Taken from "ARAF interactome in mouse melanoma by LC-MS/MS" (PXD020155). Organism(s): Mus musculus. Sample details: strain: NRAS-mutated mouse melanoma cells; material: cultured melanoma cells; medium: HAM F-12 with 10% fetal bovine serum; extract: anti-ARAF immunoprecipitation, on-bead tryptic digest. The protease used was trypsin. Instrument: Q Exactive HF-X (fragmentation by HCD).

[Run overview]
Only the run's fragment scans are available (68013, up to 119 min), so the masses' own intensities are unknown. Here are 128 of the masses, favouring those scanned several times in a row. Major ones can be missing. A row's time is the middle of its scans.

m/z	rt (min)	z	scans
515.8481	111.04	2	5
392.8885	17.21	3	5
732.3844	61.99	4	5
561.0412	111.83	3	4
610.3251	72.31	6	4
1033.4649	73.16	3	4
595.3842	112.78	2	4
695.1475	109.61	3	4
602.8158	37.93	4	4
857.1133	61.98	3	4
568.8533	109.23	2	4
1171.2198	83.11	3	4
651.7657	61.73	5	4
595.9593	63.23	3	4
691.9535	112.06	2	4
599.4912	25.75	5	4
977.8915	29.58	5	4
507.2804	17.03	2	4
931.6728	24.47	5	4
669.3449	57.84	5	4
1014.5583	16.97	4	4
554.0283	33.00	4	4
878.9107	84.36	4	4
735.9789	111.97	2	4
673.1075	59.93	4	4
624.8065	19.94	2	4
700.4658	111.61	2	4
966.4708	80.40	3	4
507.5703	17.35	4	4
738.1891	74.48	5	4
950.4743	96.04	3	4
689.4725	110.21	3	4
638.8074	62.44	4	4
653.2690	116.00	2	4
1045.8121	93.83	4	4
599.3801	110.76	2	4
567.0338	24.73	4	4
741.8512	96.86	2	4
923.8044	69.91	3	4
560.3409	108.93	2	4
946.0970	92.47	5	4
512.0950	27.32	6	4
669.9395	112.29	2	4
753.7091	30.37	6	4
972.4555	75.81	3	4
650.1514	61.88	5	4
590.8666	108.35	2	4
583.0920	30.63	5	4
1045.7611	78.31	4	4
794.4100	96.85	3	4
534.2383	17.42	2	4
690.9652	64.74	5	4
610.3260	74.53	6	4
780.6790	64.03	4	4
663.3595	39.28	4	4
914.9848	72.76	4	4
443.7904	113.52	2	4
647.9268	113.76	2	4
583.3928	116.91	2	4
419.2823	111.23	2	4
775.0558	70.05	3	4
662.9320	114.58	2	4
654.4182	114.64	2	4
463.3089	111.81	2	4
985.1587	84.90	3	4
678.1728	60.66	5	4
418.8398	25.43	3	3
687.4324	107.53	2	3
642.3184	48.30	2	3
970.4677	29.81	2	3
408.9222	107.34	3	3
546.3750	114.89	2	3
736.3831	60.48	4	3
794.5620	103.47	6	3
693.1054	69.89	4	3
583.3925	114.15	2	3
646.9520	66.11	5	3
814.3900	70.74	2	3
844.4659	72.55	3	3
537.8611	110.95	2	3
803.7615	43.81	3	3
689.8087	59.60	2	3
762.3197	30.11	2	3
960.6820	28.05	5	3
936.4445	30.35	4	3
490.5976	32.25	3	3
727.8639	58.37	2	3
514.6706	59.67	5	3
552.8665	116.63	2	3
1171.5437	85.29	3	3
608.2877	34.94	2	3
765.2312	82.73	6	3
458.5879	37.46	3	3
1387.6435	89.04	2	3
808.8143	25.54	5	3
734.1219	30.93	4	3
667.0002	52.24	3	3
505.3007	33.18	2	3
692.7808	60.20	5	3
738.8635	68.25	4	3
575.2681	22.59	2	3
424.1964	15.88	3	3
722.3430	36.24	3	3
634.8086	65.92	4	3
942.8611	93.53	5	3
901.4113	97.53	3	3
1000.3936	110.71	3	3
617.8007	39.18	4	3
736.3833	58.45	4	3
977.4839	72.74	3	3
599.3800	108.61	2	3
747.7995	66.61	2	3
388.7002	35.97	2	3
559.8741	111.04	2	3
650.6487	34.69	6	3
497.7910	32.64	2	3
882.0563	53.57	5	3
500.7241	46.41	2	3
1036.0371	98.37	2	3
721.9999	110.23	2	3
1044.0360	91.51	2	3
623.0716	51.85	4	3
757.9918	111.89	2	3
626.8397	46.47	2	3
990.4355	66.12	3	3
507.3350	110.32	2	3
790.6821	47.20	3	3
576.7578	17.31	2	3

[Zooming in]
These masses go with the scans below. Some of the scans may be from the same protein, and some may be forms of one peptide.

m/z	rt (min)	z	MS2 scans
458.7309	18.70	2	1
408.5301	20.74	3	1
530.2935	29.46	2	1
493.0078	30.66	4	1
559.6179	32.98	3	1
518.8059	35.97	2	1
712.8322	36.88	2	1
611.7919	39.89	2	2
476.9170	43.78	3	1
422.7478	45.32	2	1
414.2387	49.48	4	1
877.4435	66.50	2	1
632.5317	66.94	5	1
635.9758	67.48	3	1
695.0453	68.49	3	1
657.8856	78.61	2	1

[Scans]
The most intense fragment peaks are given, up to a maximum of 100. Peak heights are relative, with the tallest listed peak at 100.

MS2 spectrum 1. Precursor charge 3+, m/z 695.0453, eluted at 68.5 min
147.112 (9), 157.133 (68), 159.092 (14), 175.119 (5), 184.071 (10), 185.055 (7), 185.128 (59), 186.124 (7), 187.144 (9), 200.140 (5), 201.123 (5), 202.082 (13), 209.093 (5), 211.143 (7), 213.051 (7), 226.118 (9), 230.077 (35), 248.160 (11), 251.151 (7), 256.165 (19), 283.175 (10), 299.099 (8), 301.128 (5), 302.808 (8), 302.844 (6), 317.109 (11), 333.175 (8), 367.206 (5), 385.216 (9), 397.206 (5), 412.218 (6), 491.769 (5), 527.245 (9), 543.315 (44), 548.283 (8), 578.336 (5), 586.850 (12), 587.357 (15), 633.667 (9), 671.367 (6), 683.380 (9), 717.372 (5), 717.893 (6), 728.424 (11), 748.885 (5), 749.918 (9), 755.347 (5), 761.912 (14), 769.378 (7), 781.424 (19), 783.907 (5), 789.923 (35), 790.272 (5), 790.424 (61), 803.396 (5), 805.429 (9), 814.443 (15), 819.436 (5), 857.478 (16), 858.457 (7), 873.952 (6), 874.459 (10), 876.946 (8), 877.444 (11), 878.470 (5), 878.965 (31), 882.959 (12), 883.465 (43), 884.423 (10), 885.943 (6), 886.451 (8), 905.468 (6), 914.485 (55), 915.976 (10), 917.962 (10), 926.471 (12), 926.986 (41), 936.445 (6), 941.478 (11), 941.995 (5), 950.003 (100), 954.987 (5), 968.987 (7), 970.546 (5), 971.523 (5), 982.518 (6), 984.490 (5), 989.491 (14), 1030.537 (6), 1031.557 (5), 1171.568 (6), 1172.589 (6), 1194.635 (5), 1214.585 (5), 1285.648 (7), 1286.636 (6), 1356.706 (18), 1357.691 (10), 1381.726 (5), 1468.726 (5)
Candidates, best first:
1. ALAAEEIRQMLEGKPLADK - 0.99
Assigned peaks: y1 at 147.112; a2 at 157.133; b2 at 185.128; b3 at 256.165; int GKP at 283.175; y3 at 333.175; int PLAD at 397.206; int EGKP at 412.218; b9²⁺ at 491.769; y5 at 543.315; b10-H2O²⁺ at 548.283; y17³⁺ at 633.667; y18³⁺ at 671.367; y7 at 728.424; y13²⁺ at 749.918; b14-H2O²⁺ at 761.912; y14-H2O²⁺ at 805.429; y14²⁺ at 814.443; b15²⁺ at 819.436; y8 at 857.478; y15²⁺ at 878.965; y16-H2O²⁺ at 905.468; y16²⁺ at 914.485; y17-NH3²⁺ at 941.478; y17²⁺ at 950.003; y9 at 970.546; b9 at 982.518

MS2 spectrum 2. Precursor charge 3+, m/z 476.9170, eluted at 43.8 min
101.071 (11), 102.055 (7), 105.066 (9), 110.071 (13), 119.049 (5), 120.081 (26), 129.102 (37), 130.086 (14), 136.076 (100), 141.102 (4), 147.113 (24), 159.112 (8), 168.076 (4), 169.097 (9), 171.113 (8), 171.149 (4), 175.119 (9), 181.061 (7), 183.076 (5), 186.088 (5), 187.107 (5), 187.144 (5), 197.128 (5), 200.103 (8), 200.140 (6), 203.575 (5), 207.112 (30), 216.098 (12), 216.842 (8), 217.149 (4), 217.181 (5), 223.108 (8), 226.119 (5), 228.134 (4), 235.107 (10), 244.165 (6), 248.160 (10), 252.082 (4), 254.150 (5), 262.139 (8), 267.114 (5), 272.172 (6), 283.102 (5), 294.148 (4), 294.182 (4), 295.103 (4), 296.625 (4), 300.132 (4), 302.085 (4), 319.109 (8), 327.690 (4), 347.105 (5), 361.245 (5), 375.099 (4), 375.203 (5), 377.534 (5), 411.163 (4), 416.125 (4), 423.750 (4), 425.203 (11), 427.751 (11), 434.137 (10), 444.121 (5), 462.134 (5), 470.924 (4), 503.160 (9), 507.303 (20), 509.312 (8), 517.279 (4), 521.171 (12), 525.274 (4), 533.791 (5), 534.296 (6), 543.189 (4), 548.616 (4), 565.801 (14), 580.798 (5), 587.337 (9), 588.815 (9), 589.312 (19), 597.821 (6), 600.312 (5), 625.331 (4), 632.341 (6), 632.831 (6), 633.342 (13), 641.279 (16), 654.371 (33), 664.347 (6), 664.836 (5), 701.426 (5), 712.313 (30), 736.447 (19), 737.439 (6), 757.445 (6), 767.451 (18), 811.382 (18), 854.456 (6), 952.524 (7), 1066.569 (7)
Candidates, best first:
1. YAQNGQLFGRFK - 0.99
Assigned peaks: Imm-Q at 101.071; Imm-F at 120.081; y1-H2O at 129.102; y1-NH3 at 130.086; Imm-Y at 136.076; y1 at 147.113; a2 at 207.112; b2 at 235.107; y2 at 294.182; int QNG at 300.132; y5²⁺ at 327.690; y4 at 507.303; y9-NH3²⁺ at 525.274; y9²⁺ at 533.791; y9²⁺+i at 534.296; y10-NH3²⁺ at 589.312; y10²⁺ at 597.821; y11²⁺ at 633.342; y5 at 654.371; y6 at 767.451; y8 at 952.524; y9 at 1066.569

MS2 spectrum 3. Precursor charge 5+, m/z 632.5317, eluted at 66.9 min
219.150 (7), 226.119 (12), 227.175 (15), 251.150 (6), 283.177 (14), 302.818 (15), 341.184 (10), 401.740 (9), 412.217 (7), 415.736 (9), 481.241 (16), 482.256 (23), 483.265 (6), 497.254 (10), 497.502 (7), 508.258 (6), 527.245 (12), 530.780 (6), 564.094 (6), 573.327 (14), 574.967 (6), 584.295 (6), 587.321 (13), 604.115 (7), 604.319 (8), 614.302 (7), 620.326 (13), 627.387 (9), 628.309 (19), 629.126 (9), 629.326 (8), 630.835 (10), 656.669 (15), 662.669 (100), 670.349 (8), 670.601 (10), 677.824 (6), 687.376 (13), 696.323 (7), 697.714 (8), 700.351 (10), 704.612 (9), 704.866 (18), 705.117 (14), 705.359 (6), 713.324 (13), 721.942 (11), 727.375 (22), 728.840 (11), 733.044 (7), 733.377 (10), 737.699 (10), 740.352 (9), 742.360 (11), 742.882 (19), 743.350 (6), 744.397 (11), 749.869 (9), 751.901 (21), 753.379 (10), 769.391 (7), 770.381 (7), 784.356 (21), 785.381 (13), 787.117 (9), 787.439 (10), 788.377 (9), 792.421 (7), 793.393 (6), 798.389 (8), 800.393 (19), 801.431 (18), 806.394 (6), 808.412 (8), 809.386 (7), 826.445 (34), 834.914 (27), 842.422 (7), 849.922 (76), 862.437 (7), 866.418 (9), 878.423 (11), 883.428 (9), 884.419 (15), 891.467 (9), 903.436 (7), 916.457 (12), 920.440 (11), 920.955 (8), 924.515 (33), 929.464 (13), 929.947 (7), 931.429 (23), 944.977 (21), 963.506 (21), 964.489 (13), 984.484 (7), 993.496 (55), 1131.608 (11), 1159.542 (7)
Candidates, best first:
1. [+42.0106]-TSIHFVVHPLPGTEDQLNDRLREVSEK - 0.90
Assigned peaks: b4 at 481.241; b8²⁺ at 482.256; b9²⁺ at 530.780; b10²⁺ at 587.321; b5 at 628.309; precursor-NH3⁵⁺ at 629.126; precursor-NH3⁵⁺+i at 629.326; y17³⁺ at 662.669; y18³⁺ at 700.351; b6 at 727.375; y13-H2O²⁺ at 792.421; b7 at 826.445; y15²⁺ at 916.457; y16²⁺ at 944.977; b8 at 963.506; y17-H2O²⁺ at 984.484; y17²⁺ at 993.496; y9 at 1131.608

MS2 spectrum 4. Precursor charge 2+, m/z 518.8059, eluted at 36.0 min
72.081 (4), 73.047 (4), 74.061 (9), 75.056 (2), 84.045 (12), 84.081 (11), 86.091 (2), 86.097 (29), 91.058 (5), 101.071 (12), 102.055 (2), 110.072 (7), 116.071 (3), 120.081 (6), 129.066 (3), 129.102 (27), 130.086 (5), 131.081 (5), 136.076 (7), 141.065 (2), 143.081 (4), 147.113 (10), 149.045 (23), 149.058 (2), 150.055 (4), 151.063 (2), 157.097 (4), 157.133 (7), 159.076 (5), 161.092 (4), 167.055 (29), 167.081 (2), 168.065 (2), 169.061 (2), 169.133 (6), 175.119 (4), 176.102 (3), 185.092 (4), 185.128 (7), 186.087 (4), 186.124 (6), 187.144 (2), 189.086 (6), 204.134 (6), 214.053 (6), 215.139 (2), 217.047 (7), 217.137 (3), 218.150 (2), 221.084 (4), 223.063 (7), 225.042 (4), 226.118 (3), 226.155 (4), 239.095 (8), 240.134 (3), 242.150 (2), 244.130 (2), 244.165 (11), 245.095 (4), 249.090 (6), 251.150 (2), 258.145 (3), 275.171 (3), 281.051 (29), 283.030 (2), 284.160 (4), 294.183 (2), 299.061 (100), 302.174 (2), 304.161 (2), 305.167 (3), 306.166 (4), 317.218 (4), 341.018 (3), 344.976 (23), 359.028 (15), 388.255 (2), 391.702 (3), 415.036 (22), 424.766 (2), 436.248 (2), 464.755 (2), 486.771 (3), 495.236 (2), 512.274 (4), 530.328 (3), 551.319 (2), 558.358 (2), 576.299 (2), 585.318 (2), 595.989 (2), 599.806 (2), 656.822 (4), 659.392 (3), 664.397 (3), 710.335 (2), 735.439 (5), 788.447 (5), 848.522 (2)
Candidates, best first:
1. STIAIEKFK - 0.90
Assigned peaks: Imm-T at 74.061; Imm-E-H2O at 84.045; Imm-K-NH3 at 84.081; Imm-L/I at 86.097; Imm-E at 102.055; Imm-F at 120.081; y1-H2O at 129.102; y1-NH3 at 130.086; y1 at 147.113; a2 at 161.092; b2 at 189.086; b3-H2O at 284.160; y2 at 294.183; b3 at 302.174; y7²⁺ at 424.766; y4 at 551.319; y5 at 664.397; y6 at 735.439; y7 at 848.522

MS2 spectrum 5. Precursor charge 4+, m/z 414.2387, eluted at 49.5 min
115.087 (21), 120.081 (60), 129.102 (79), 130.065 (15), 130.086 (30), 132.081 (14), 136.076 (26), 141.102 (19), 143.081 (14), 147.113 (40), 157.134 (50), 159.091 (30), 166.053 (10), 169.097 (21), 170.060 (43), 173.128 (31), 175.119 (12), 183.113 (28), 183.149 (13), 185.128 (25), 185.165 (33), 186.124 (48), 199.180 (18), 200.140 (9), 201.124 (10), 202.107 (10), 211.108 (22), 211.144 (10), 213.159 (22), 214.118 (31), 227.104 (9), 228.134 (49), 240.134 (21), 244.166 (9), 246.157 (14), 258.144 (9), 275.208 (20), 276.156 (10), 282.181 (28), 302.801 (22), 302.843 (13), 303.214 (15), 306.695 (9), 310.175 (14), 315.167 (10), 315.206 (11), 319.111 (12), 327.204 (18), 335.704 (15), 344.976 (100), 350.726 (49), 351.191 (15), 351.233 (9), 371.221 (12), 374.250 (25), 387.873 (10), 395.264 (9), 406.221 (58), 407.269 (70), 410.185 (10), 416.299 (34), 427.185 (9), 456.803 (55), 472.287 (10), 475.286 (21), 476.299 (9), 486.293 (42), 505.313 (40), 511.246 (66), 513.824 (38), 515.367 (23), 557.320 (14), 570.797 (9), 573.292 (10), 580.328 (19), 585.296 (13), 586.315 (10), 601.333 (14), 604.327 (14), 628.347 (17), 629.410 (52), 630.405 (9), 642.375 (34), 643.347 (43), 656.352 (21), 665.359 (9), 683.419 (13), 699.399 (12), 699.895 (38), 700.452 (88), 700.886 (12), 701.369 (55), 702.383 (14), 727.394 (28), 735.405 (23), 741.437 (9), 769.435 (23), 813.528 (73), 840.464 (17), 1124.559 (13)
Candidates, best first:
1. IAALWRELPEAEKK - 0.99
Assigned peaks: y1-H2O at 129.102; y1-NH3 at 130.086; y1 at 147.113; a2 at 157.134; Imm-W at 159.091; b2 at 185.128; y2 at 275.208; y6²⁺ at 351.191; b4-H2O at 351.233; y4 at 475.286; y5-H2O at 586.315; y5 at 604.327; y10²⁺ at 643.347; y11²⁺ at 699.895; y6 at 701.369; y12²⁺ at 735.405; b7 at 840.464

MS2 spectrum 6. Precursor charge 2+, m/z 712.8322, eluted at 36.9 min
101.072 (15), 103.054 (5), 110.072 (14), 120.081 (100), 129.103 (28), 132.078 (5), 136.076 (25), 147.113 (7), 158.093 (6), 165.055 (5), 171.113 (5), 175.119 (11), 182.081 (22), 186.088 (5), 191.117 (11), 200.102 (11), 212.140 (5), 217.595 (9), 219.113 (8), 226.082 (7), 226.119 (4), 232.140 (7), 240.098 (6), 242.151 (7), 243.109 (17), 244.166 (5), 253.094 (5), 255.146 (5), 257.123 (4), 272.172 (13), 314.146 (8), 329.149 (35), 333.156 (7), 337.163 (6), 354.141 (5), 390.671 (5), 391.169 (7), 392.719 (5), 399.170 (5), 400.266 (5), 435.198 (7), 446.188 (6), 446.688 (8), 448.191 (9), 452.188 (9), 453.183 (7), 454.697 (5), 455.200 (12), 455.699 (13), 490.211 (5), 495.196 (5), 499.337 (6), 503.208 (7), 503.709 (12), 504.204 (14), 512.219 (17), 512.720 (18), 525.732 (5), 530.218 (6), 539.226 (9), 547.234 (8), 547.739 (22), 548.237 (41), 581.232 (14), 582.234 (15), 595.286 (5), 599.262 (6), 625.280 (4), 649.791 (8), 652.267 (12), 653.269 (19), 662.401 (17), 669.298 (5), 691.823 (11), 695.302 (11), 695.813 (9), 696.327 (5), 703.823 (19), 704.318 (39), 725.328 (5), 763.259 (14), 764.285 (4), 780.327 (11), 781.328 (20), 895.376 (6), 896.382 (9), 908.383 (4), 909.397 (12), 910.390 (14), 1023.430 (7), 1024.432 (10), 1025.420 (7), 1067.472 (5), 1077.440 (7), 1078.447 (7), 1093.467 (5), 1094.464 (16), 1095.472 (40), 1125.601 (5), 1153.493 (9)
Candidates, best first: no peptide assigned

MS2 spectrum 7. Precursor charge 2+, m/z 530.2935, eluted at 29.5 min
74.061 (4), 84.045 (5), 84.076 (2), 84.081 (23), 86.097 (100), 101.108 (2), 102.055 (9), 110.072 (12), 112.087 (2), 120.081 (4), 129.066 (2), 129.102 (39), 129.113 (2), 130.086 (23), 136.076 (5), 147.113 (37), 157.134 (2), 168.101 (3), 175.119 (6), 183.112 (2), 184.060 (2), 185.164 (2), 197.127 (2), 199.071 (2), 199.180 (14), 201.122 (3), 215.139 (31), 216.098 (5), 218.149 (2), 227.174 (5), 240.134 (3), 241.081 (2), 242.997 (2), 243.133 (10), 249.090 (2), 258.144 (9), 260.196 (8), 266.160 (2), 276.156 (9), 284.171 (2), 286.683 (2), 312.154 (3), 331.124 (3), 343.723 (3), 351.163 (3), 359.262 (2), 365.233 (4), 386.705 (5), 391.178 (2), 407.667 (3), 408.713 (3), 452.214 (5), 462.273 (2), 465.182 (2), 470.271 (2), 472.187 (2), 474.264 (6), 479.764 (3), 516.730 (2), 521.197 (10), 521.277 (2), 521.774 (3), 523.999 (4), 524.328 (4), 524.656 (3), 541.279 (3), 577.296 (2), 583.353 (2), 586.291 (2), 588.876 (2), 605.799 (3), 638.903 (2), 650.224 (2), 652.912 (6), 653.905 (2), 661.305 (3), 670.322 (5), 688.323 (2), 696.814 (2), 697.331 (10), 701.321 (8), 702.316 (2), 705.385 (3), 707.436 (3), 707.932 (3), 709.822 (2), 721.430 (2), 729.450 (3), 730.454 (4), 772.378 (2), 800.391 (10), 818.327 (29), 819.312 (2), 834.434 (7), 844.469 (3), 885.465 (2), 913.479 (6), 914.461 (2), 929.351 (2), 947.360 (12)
Candidates, best first:
1. TNDVRDVIK - 0.99
Assigned peaks: a1 at 74.061; Imm-K-NH3 at 84.081; Imm-L/I at 86.097; Imm-K at 101.108; Imm-R-NH3 at 112.087; y1-H2O at 129.102; Imm-R at 129.113; y1-NH3 at 130.086; y1 at 147.113; b2-NH3 at 199.071; b2 at 216.098; y2 at 260.196; b3 at 331.124; b6²⁺ at 351.163; y3 at 359.262; y6²⁺ at 365.233; int VRDV at 470.271; y8²⁺ at 479.764; precursor-NH3²⁺ at 521.774; b5 at 586.291; b6 at 701.321; y6 at 729.450; b7 at 800.391; b8 at 913.479

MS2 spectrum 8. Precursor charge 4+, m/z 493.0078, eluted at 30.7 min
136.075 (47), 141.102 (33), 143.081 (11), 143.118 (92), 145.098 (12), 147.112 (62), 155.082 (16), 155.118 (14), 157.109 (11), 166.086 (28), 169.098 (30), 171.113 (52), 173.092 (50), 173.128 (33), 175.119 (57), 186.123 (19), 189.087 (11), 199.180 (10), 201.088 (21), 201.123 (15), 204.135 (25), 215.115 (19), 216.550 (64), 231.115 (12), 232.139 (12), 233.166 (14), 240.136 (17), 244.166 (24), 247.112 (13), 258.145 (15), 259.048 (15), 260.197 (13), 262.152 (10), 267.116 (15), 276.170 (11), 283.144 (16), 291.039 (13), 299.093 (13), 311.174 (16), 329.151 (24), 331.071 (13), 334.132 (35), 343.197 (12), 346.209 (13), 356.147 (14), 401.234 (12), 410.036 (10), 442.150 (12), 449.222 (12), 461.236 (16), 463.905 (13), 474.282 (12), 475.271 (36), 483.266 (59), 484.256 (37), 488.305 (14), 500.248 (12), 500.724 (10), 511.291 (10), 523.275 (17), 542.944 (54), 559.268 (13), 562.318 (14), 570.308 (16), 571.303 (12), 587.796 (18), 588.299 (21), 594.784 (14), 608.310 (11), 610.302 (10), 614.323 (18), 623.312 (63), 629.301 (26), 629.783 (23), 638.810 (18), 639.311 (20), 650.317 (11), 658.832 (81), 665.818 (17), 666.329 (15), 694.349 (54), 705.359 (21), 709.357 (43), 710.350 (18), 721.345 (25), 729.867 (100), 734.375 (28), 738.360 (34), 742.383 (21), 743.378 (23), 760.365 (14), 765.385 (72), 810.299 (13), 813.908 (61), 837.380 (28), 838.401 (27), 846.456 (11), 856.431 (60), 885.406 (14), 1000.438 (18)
Candidates, best first:
1. AVATPAAAAAEEERQAREK - 0.99
Assigned peaks: a2 at 143.118; y1 at 147.112; b2 at 171.113; int PAA at 240.136; y2-H2O at 258.145; b4 at 343.197; b6 at 511.291; y8²⁺ at 523.275; y15³⁺ at 542.944; y9²⁺ at 587.796; y9²⁺+i at 588.299; b18³⁺ at 608.310; y5-NH3 at 614.323; y10²⁺ at 623.312; y11-NH3²⁺ at 650.317; y11²⁺ at 658.832; y12²⁺ at 694.349; y13²⁺ at 729.867; y14²⁺ at 765.385; y15²⁺ at 813.908

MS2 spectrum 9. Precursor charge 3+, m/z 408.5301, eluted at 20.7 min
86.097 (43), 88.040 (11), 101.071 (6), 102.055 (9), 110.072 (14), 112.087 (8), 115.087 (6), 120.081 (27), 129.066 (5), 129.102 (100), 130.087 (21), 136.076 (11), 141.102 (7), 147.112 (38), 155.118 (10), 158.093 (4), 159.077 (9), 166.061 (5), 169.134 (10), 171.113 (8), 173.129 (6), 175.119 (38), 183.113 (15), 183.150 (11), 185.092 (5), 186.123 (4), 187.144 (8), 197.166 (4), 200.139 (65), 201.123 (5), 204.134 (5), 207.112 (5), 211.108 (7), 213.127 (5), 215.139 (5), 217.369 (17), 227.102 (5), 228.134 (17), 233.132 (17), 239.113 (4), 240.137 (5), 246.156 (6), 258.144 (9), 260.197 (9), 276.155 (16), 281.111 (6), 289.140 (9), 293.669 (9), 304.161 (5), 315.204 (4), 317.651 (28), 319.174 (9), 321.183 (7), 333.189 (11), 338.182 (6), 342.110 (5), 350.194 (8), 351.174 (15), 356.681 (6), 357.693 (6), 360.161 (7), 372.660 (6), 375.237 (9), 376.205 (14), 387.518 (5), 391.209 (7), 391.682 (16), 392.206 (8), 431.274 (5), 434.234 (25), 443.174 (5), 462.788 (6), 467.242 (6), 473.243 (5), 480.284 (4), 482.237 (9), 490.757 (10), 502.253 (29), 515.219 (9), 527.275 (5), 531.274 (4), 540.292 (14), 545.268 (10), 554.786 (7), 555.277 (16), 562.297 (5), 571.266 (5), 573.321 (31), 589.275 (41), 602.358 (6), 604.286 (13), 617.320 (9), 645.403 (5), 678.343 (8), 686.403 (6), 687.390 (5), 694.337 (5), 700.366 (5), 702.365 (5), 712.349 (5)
Candidates, best first:
1. GGERDFQTSAR - 0.90
Assigned peaks: Imm-D at 88.040; Imm-Q at 101.071; Imm-E at 102.055; Imm-R-NH3 at 112.087; Imm-F at 120.081; y1-NH3 at 158.093; y1 at 175.119; y2 at 246.156; y3 at 333.189; y4 at 434.234; y8-NH3²⁺ at 482.237; y8²⁺ at 490.757; b5 at 515.219; y5-NH3 at 545.268; y9²⁺ at 555.277; y5 at 562.297

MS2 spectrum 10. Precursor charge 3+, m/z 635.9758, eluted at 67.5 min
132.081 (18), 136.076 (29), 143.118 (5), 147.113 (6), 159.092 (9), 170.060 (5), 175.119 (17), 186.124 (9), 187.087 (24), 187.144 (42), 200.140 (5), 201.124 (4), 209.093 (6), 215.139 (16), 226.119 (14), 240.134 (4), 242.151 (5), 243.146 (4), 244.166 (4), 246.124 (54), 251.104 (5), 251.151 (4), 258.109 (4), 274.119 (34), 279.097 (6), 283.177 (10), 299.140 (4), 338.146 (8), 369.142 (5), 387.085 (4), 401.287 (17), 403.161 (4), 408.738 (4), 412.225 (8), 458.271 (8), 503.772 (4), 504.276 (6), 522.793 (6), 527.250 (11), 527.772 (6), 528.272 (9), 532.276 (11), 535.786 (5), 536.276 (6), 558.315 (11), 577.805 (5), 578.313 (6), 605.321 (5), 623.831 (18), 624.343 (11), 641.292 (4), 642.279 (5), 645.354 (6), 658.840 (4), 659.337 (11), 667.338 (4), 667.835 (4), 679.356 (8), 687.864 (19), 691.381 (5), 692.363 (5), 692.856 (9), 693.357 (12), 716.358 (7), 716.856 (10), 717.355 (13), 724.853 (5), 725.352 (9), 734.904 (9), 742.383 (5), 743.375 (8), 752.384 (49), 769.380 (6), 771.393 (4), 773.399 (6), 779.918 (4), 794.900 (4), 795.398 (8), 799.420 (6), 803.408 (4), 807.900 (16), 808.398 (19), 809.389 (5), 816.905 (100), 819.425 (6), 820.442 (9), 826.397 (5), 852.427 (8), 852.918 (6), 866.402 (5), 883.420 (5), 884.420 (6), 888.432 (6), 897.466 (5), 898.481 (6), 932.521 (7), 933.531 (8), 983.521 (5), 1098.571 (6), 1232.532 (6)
Candidates, best first:
1. SWEEQMAEVGRSDLIR - 0.99
Assigned peaks: Imm-W at 159.092; y1 at 175.119; a2 at 246.124; int EQ at 258.109; b2 at 274.119; y3 at 401.287; b3 at 403.161; y7²⁺ at 408.738; y8²⁺ at 458.271; y9²⁺ at 522.793; y10²⁺ at 558.315; y11²⁺ at 623.831; y12²⁺ at 687.864; y13-H2O²⁺ at 743.375; y13²⁺ at 752.384; y14-H2O²⁺ at 807.900; y14-NH3²⁺ at 808.398; y14²⁺ at 816.905; b15²⁺ at 866.402

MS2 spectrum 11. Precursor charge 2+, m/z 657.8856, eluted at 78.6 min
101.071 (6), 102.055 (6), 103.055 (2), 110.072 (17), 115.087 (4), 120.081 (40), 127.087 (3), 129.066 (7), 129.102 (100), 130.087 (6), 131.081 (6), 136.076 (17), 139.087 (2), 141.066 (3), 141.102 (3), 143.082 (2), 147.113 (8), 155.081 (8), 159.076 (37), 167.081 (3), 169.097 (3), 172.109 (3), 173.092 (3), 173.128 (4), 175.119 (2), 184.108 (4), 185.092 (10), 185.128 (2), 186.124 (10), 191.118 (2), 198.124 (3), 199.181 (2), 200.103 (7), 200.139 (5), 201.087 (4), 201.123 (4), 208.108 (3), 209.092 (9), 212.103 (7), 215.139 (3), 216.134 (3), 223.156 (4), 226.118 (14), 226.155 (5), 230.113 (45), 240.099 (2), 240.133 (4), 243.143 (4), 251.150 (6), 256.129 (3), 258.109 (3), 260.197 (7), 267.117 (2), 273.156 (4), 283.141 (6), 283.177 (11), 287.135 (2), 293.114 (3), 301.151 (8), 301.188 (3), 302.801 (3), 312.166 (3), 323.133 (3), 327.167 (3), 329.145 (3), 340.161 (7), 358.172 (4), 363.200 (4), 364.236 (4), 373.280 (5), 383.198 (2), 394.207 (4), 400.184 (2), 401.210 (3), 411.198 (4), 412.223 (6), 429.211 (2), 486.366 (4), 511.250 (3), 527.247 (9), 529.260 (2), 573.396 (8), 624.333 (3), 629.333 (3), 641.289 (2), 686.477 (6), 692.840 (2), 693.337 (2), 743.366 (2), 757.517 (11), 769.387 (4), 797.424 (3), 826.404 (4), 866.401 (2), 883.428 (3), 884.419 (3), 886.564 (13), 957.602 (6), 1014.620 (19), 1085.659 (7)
Candidates, best first:
1. TGAAGAEALSLLLK - 0.99
Assigned peaks: Imm-E at 102.055; y1-H2O at 129.102; y1-NH3 at 130.087; a2 at 131.081; b2-H2O at 141.066; y1 at 147.113; b2 at 159.076; int GAA at 200.103; b3-H2O at 212.103; b3 at 230.113; int GAE-H2O at 240.099; int GAE at 258.109; y2 at 260.197; a4 at 273.156; b4-H2O at 283.141; b4 at 301.151; int AGAE at 329.145; b5-H2O at 340.161; b5 at 358.172; y3 at 373.280; b6-H2O at 411.198; b6 at 429.211; y4 at 486.366; y5 at 573.396; y6 at 686.477; y7 at 757.517; y8 at 886.564; y9 at 957.602; y10 at 1014.620; y11 at 1085.659

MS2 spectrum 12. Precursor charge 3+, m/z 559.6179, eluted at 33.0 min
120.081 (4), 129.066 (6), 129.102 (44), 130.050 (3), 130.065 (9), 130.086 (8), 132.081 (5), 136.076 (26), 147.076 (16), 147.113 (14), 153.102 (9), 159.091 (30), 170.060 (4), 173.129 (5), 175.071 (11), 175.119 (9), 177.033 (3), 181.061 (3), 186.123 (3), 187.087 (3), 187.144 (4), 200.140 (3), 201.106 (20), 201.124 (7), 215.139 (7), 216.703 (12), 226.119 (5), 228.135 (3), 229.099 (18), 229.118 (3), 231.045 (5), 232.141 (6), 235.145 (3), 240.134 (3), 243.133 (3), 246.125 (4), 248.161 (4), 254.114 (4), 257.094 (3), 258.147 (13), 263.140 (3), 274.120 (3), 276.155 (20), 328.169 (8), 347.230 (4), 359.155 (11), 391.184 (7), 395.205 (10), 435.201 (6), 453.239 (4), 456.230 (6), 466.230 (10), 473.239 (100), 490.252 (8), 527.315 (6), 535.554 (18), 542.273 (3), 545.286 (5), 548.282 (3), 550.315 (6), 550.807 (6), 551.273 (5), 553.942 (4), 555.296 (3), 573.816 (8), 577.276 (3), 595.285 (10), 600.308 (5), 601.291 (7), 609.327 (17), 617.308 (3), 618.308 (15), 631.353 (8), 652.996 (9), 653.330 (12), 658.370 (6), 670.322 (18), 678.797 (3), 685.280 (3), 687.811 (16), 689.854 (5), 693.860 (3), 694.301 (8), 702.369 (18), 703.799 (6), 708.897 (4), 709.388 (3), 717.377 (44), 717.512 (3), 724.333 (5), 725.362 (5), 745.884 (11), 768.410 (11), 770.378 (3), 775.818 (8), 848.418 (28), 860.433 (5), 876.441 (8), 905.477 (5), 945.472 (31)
Candidates, best first:
1. WSWAGALHHSSPGRK - 0.99
Assigned peaks: y1-H2O at 129.102; y1-NH3 at 130.086; y1 at 147.113; Imm-W at 159.091; a2 at 246.125; b2 at 274.120; y8²⁺ at 453.239; precursor-NH3³⁺ at 553.942; y11²⁺ at 573.816; y12²⁺ at 609.327; y6 at 631.353; b13²⁺ at 687.811; y13-NH3²⁺ at 693.860; y13²⁺ at 702.369; y14²⁺ at 745.884; y7 at 768.410; y8 at 905.477
Probable co-eluting peptide: SSPMVQVDEK, charge 2, m/z 560.27; its peaks: b2 at 175.071; y2 at 276.155; y3 at 391.184; y4 at 490.252; y5 at 618.308; y6 at 717.377; y7 at 848.418; y8 at 945.472

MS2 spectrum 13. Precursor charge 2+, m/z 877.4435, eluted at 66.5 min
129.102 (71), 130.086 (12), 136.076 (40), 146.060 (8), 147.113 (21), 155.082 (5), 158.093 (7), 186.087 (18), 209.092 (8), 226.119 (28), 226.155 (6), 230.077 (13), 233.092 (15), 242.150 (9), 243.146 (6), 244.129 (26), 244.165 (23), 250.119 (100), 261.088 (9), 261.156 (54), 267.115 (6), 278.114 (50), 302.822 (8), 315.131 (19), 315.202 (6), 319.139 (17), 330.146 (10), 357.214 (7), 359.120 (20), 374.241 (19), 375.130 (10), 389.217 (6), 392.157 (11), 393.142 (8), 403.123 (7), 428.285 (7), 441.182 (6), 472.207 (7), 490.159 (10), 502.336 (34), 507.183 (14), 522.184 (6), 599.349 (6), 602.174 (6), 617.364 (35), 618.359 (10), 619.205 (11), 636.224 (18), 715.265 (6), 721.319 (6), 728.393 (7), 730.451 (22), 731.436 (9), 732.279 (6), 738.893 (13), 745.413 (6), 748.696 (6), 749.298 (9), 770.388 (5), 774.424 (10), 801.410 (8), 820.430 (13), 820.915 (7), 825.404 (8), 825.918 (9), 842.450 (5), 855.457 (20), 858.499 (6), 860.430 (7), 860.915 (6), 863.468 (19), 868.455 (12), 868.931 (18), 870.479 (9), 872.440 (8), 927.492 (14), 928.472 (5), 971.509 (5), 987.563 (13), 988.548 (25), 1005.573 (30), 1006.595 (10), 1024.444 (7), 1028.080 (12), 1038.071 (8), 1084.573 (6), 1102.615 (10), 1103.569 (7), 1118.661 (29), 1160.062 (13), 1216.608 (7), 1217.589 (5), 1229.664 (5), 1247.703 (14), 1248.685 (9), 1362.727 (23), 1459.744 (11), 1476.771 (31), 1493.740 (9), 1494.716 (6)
Candidates, best first:
1. NYNDELQFLDKINK - 0.99
Assigned peaks: y1-H2O at 129.102; y1-NH3 at 130.086; Imm-Y at 136.076; y1 at 147.113; int ND at 230.077; int LQ at 242.150; y2-H2O at 243.146; y2-NH3 at 244.129; a2 at 250.119; b2-NH3 at 261.088; y2 at 261.156; b2 at 278.114; y3-NH3 at 357.214; int NDE at 359.120; y3 at 374.241; b3-NH3 at 375.130; int LQF at 389.217; b3 at 392.157; int YND at 393.142; int NDEL at 472.207; b4-NH3 at 490.159; y4 at 502.336; b4 at 507.183; int YNDE at 522.184; y5-H2O at 599.349; y5 at 617.364; b5-NH3 at 619.205; b5 at 636.224; y6 at 730.451; b6-NH3 at 732.279; y12²⁺ at 738.893; y13²⁺ at 820.430; precursor-NH3²⁺ at 868.931; y8-H2O at 987.563; y8-NH3 at 988.548; y8 at 1005.573; b8 at 1024.444; y9 at 1118.661; y10 at 1247.703; y11 at 1362.727; y12-NH3 at 1459.744; y12 at 1476.771; b12 at 1493.740

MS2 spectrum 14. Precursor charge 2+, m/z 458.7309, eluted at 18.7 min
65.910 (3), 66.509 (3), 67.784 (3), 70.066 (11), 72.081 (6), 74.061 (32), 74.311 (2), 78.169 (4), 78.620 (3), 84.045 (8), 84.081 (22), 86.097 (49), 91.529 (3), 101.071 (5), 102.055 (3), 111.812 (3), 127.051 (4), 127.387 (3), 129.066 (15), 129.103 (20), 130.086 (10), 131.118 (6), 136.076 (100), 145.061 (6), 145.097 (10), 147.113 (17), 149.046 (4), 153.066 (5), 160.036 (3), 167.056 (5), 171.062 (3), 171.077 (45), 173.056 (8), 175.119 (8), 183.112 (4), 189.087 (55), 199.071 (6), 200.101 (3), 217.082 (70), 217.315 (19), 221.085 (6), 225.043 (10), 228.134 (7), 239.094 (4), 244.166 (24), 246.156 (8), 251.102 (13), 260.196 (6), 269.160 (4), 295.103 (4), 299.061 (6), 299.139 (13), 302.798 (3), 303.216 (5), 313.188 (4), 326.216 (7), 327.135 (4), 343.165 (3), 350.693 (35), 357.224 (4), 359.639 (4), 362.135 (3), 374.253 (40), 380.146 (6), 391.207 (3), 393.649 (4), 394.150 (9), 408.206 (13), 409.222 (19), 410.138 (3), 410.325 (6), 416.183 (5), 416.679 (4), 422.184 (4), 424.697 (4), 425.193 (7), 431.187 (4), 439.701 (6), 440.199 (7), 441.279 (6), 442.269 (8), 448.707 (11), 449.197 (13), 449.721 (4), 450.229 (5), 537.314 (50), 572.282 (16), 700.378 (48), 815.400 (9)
Candidates, best first:
1. TDYYARK - 0.99
Assigned peaks: a1 at 74.061; Imm-K-NH3 at 84.081; y1-H2O at 129.103; y1-NH3 at 130.086; Imm-Y at 136.076; y1 at 147.113; a2 at 189.087; b2-H2O at 199.071; b2 at 217.082; y4²⁺ at 269.160; int YY-CO at 299.139; y2 at 303.216; int YY at 327.135; y5²⁺ at 350.693; y3-NH3 at 357.224; b3-H2O at 362.135; y3 at 374.253; b3 at 380.146; int YAR at 391.207; y6²⁺ at 408.206; precursor-H2O²⁺ at 449.721; y4 at 537.314; y5 at 700.378; y6 at 815.400

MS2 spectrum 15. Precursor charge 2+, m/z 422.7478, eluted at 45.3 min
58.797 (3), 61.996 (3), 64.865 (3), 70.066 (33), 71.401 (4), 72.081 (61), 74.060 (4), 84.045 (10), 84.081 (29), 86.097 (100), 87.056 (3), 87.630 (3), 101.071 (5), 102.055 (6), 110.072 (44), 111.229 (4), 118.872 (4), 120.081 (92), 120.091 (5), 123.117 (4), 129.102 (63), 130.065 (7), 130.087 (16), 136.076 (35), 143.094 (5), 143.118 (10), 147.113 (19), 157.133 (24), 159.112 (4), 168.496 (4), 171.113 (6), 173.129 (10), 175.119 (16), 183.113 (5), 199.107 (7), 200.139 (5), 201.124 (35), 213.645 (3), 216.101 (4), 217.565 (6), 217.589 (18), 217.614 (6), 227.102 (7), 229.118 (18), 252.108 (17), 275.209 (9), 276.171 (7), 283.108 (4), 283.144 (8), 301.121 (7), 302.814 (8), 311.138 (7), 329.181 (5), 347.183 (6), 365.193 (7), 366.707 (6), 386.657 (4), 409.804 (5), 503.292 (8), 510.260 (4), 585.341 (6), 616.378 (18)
Candidates, best first:
1. VELSQLR - 0.25
2. DLIERAK - 0.10
The fragments do not clearly separate these candidates.
Assigned peaks for the first candidate: Imm-V at 72.081; Imm-E-H2O at 84.045; Imm-L/I at 86.097; Imm-Q at 101.071; Imm-E at 102.055; y1 at 175.119; a2 at 201.124; b2 at 229.118; int LSQ at 329.181; y4 at 503.292; y5 at 616.378

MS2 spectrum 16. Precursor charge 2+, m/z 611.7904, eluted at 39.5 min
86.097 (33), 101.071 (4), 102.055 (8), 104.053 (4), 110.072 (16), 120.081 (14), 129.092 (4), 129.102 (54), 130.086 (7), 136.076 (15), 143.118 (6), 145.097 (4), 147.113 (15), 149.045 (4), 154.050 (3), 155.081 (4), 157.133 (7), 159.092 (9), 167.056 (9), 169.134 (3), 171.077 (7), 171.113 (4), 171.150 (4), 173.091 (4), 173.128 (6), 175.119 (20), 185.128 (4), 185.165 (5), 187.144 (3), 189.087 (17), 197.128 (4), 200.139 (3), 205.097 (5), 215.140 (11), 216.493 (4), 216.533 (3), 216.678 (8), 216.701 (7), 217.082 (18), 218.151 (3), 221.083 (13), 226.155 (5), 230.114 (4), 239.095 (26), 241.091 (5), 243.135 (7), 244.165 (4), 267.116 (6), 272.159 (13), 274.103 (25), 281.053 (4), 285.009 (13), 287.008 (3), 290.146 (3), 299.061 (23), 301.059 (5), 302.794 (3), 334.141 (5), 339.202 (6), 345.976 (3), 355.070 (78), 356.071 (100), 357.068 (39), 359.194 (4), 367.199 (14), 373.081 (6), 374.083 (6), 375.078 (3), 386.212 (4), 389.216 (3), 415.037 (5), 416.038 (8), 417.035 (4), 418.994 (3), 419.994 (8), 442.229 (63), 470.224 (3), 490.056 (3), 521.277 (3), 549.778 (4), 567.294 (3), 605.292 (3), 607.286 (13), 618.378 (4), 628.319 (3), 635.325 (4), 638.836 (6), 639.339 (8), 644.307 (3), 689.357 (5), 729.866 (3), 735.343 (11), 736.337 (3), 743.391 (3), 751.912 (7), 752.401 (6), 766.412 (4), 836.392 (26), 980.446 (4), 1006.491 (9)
Candidates, best first:
1. SEGLTQSMVDR - 0.99
Assigned peaks: Imm-L/I at 86.097; Imm-Q at 101.071; Imm-E at 102.055; Imm-M at 104.053; y1 at 175.119; a2 at 189.087; b2 at 217.082; b3 at 274.103; y2 at 290.146; y3 at 389.216; b5-H2O at 470.224; y5 at 607.286; y6 at 735.343; y7 at 836.392; y9 at 1006.491

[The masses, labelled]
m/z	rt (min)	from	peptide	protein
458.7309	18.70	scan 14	TDYYARK	Rpl5
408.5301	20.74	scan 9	GGERDFQTSAR	Kansl3
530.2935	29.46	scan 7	TNDVRDVIK	Wrnip1
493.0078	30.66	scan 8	AVATPAAAAAEEERQAREK	Slc7a5
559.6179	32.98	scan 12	WSWAGALHHSSPGRK	Map7d1
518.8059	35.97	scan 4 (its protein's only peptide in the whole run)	STIAIEKFK	Ube4b (rests on one peptide)
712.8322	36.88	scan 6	not assigned	-
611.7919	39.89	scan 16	SEGLTQSMVDR	Kansl3
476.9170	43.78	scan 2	YAQNGQLFGRFK	Helz
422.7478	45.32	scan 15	VELSQLR (only a guess)	Rpl35, if the peptide is right
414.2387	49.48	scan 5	IAALWRELPEAEKK	Tfam
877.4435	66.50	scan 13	NYNDELQFLDKINK	Rtcb
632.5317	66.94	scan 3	[+42.0106]-TSIHFVVHPLPGTEDQLNDRLREVSEK	Ubr5
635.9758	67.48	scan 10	SWEEQMAEVGRSDLIR	Tfam
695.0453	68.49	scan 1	ALAAEEIRQMLEGKPLADK	Wrnip1
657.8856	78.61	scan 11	TGAAGAEALSLLLK	Kansl3

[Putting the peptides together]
- Scans 1 and 7: 2 peptides of ATPase WRNIP1 (Wrnip1, Q91XU0). These scans cover residues 207-225 and 297-305 of its 660 residues.
- Scans 5 and 10: 2 peptides of Transcription factor A, mitochondrial (Tfam, P40630). These scans cover residues 83-96 and 216-231 of its 243 residues.
- Scans 9, 11 and 16: 3 peptides of KAT8 regulatory NSL complex subunit 3 (Kansl3, A2RSY1). These scans cover residues 5-15, 237-250 and 448-458 of its 903 residues.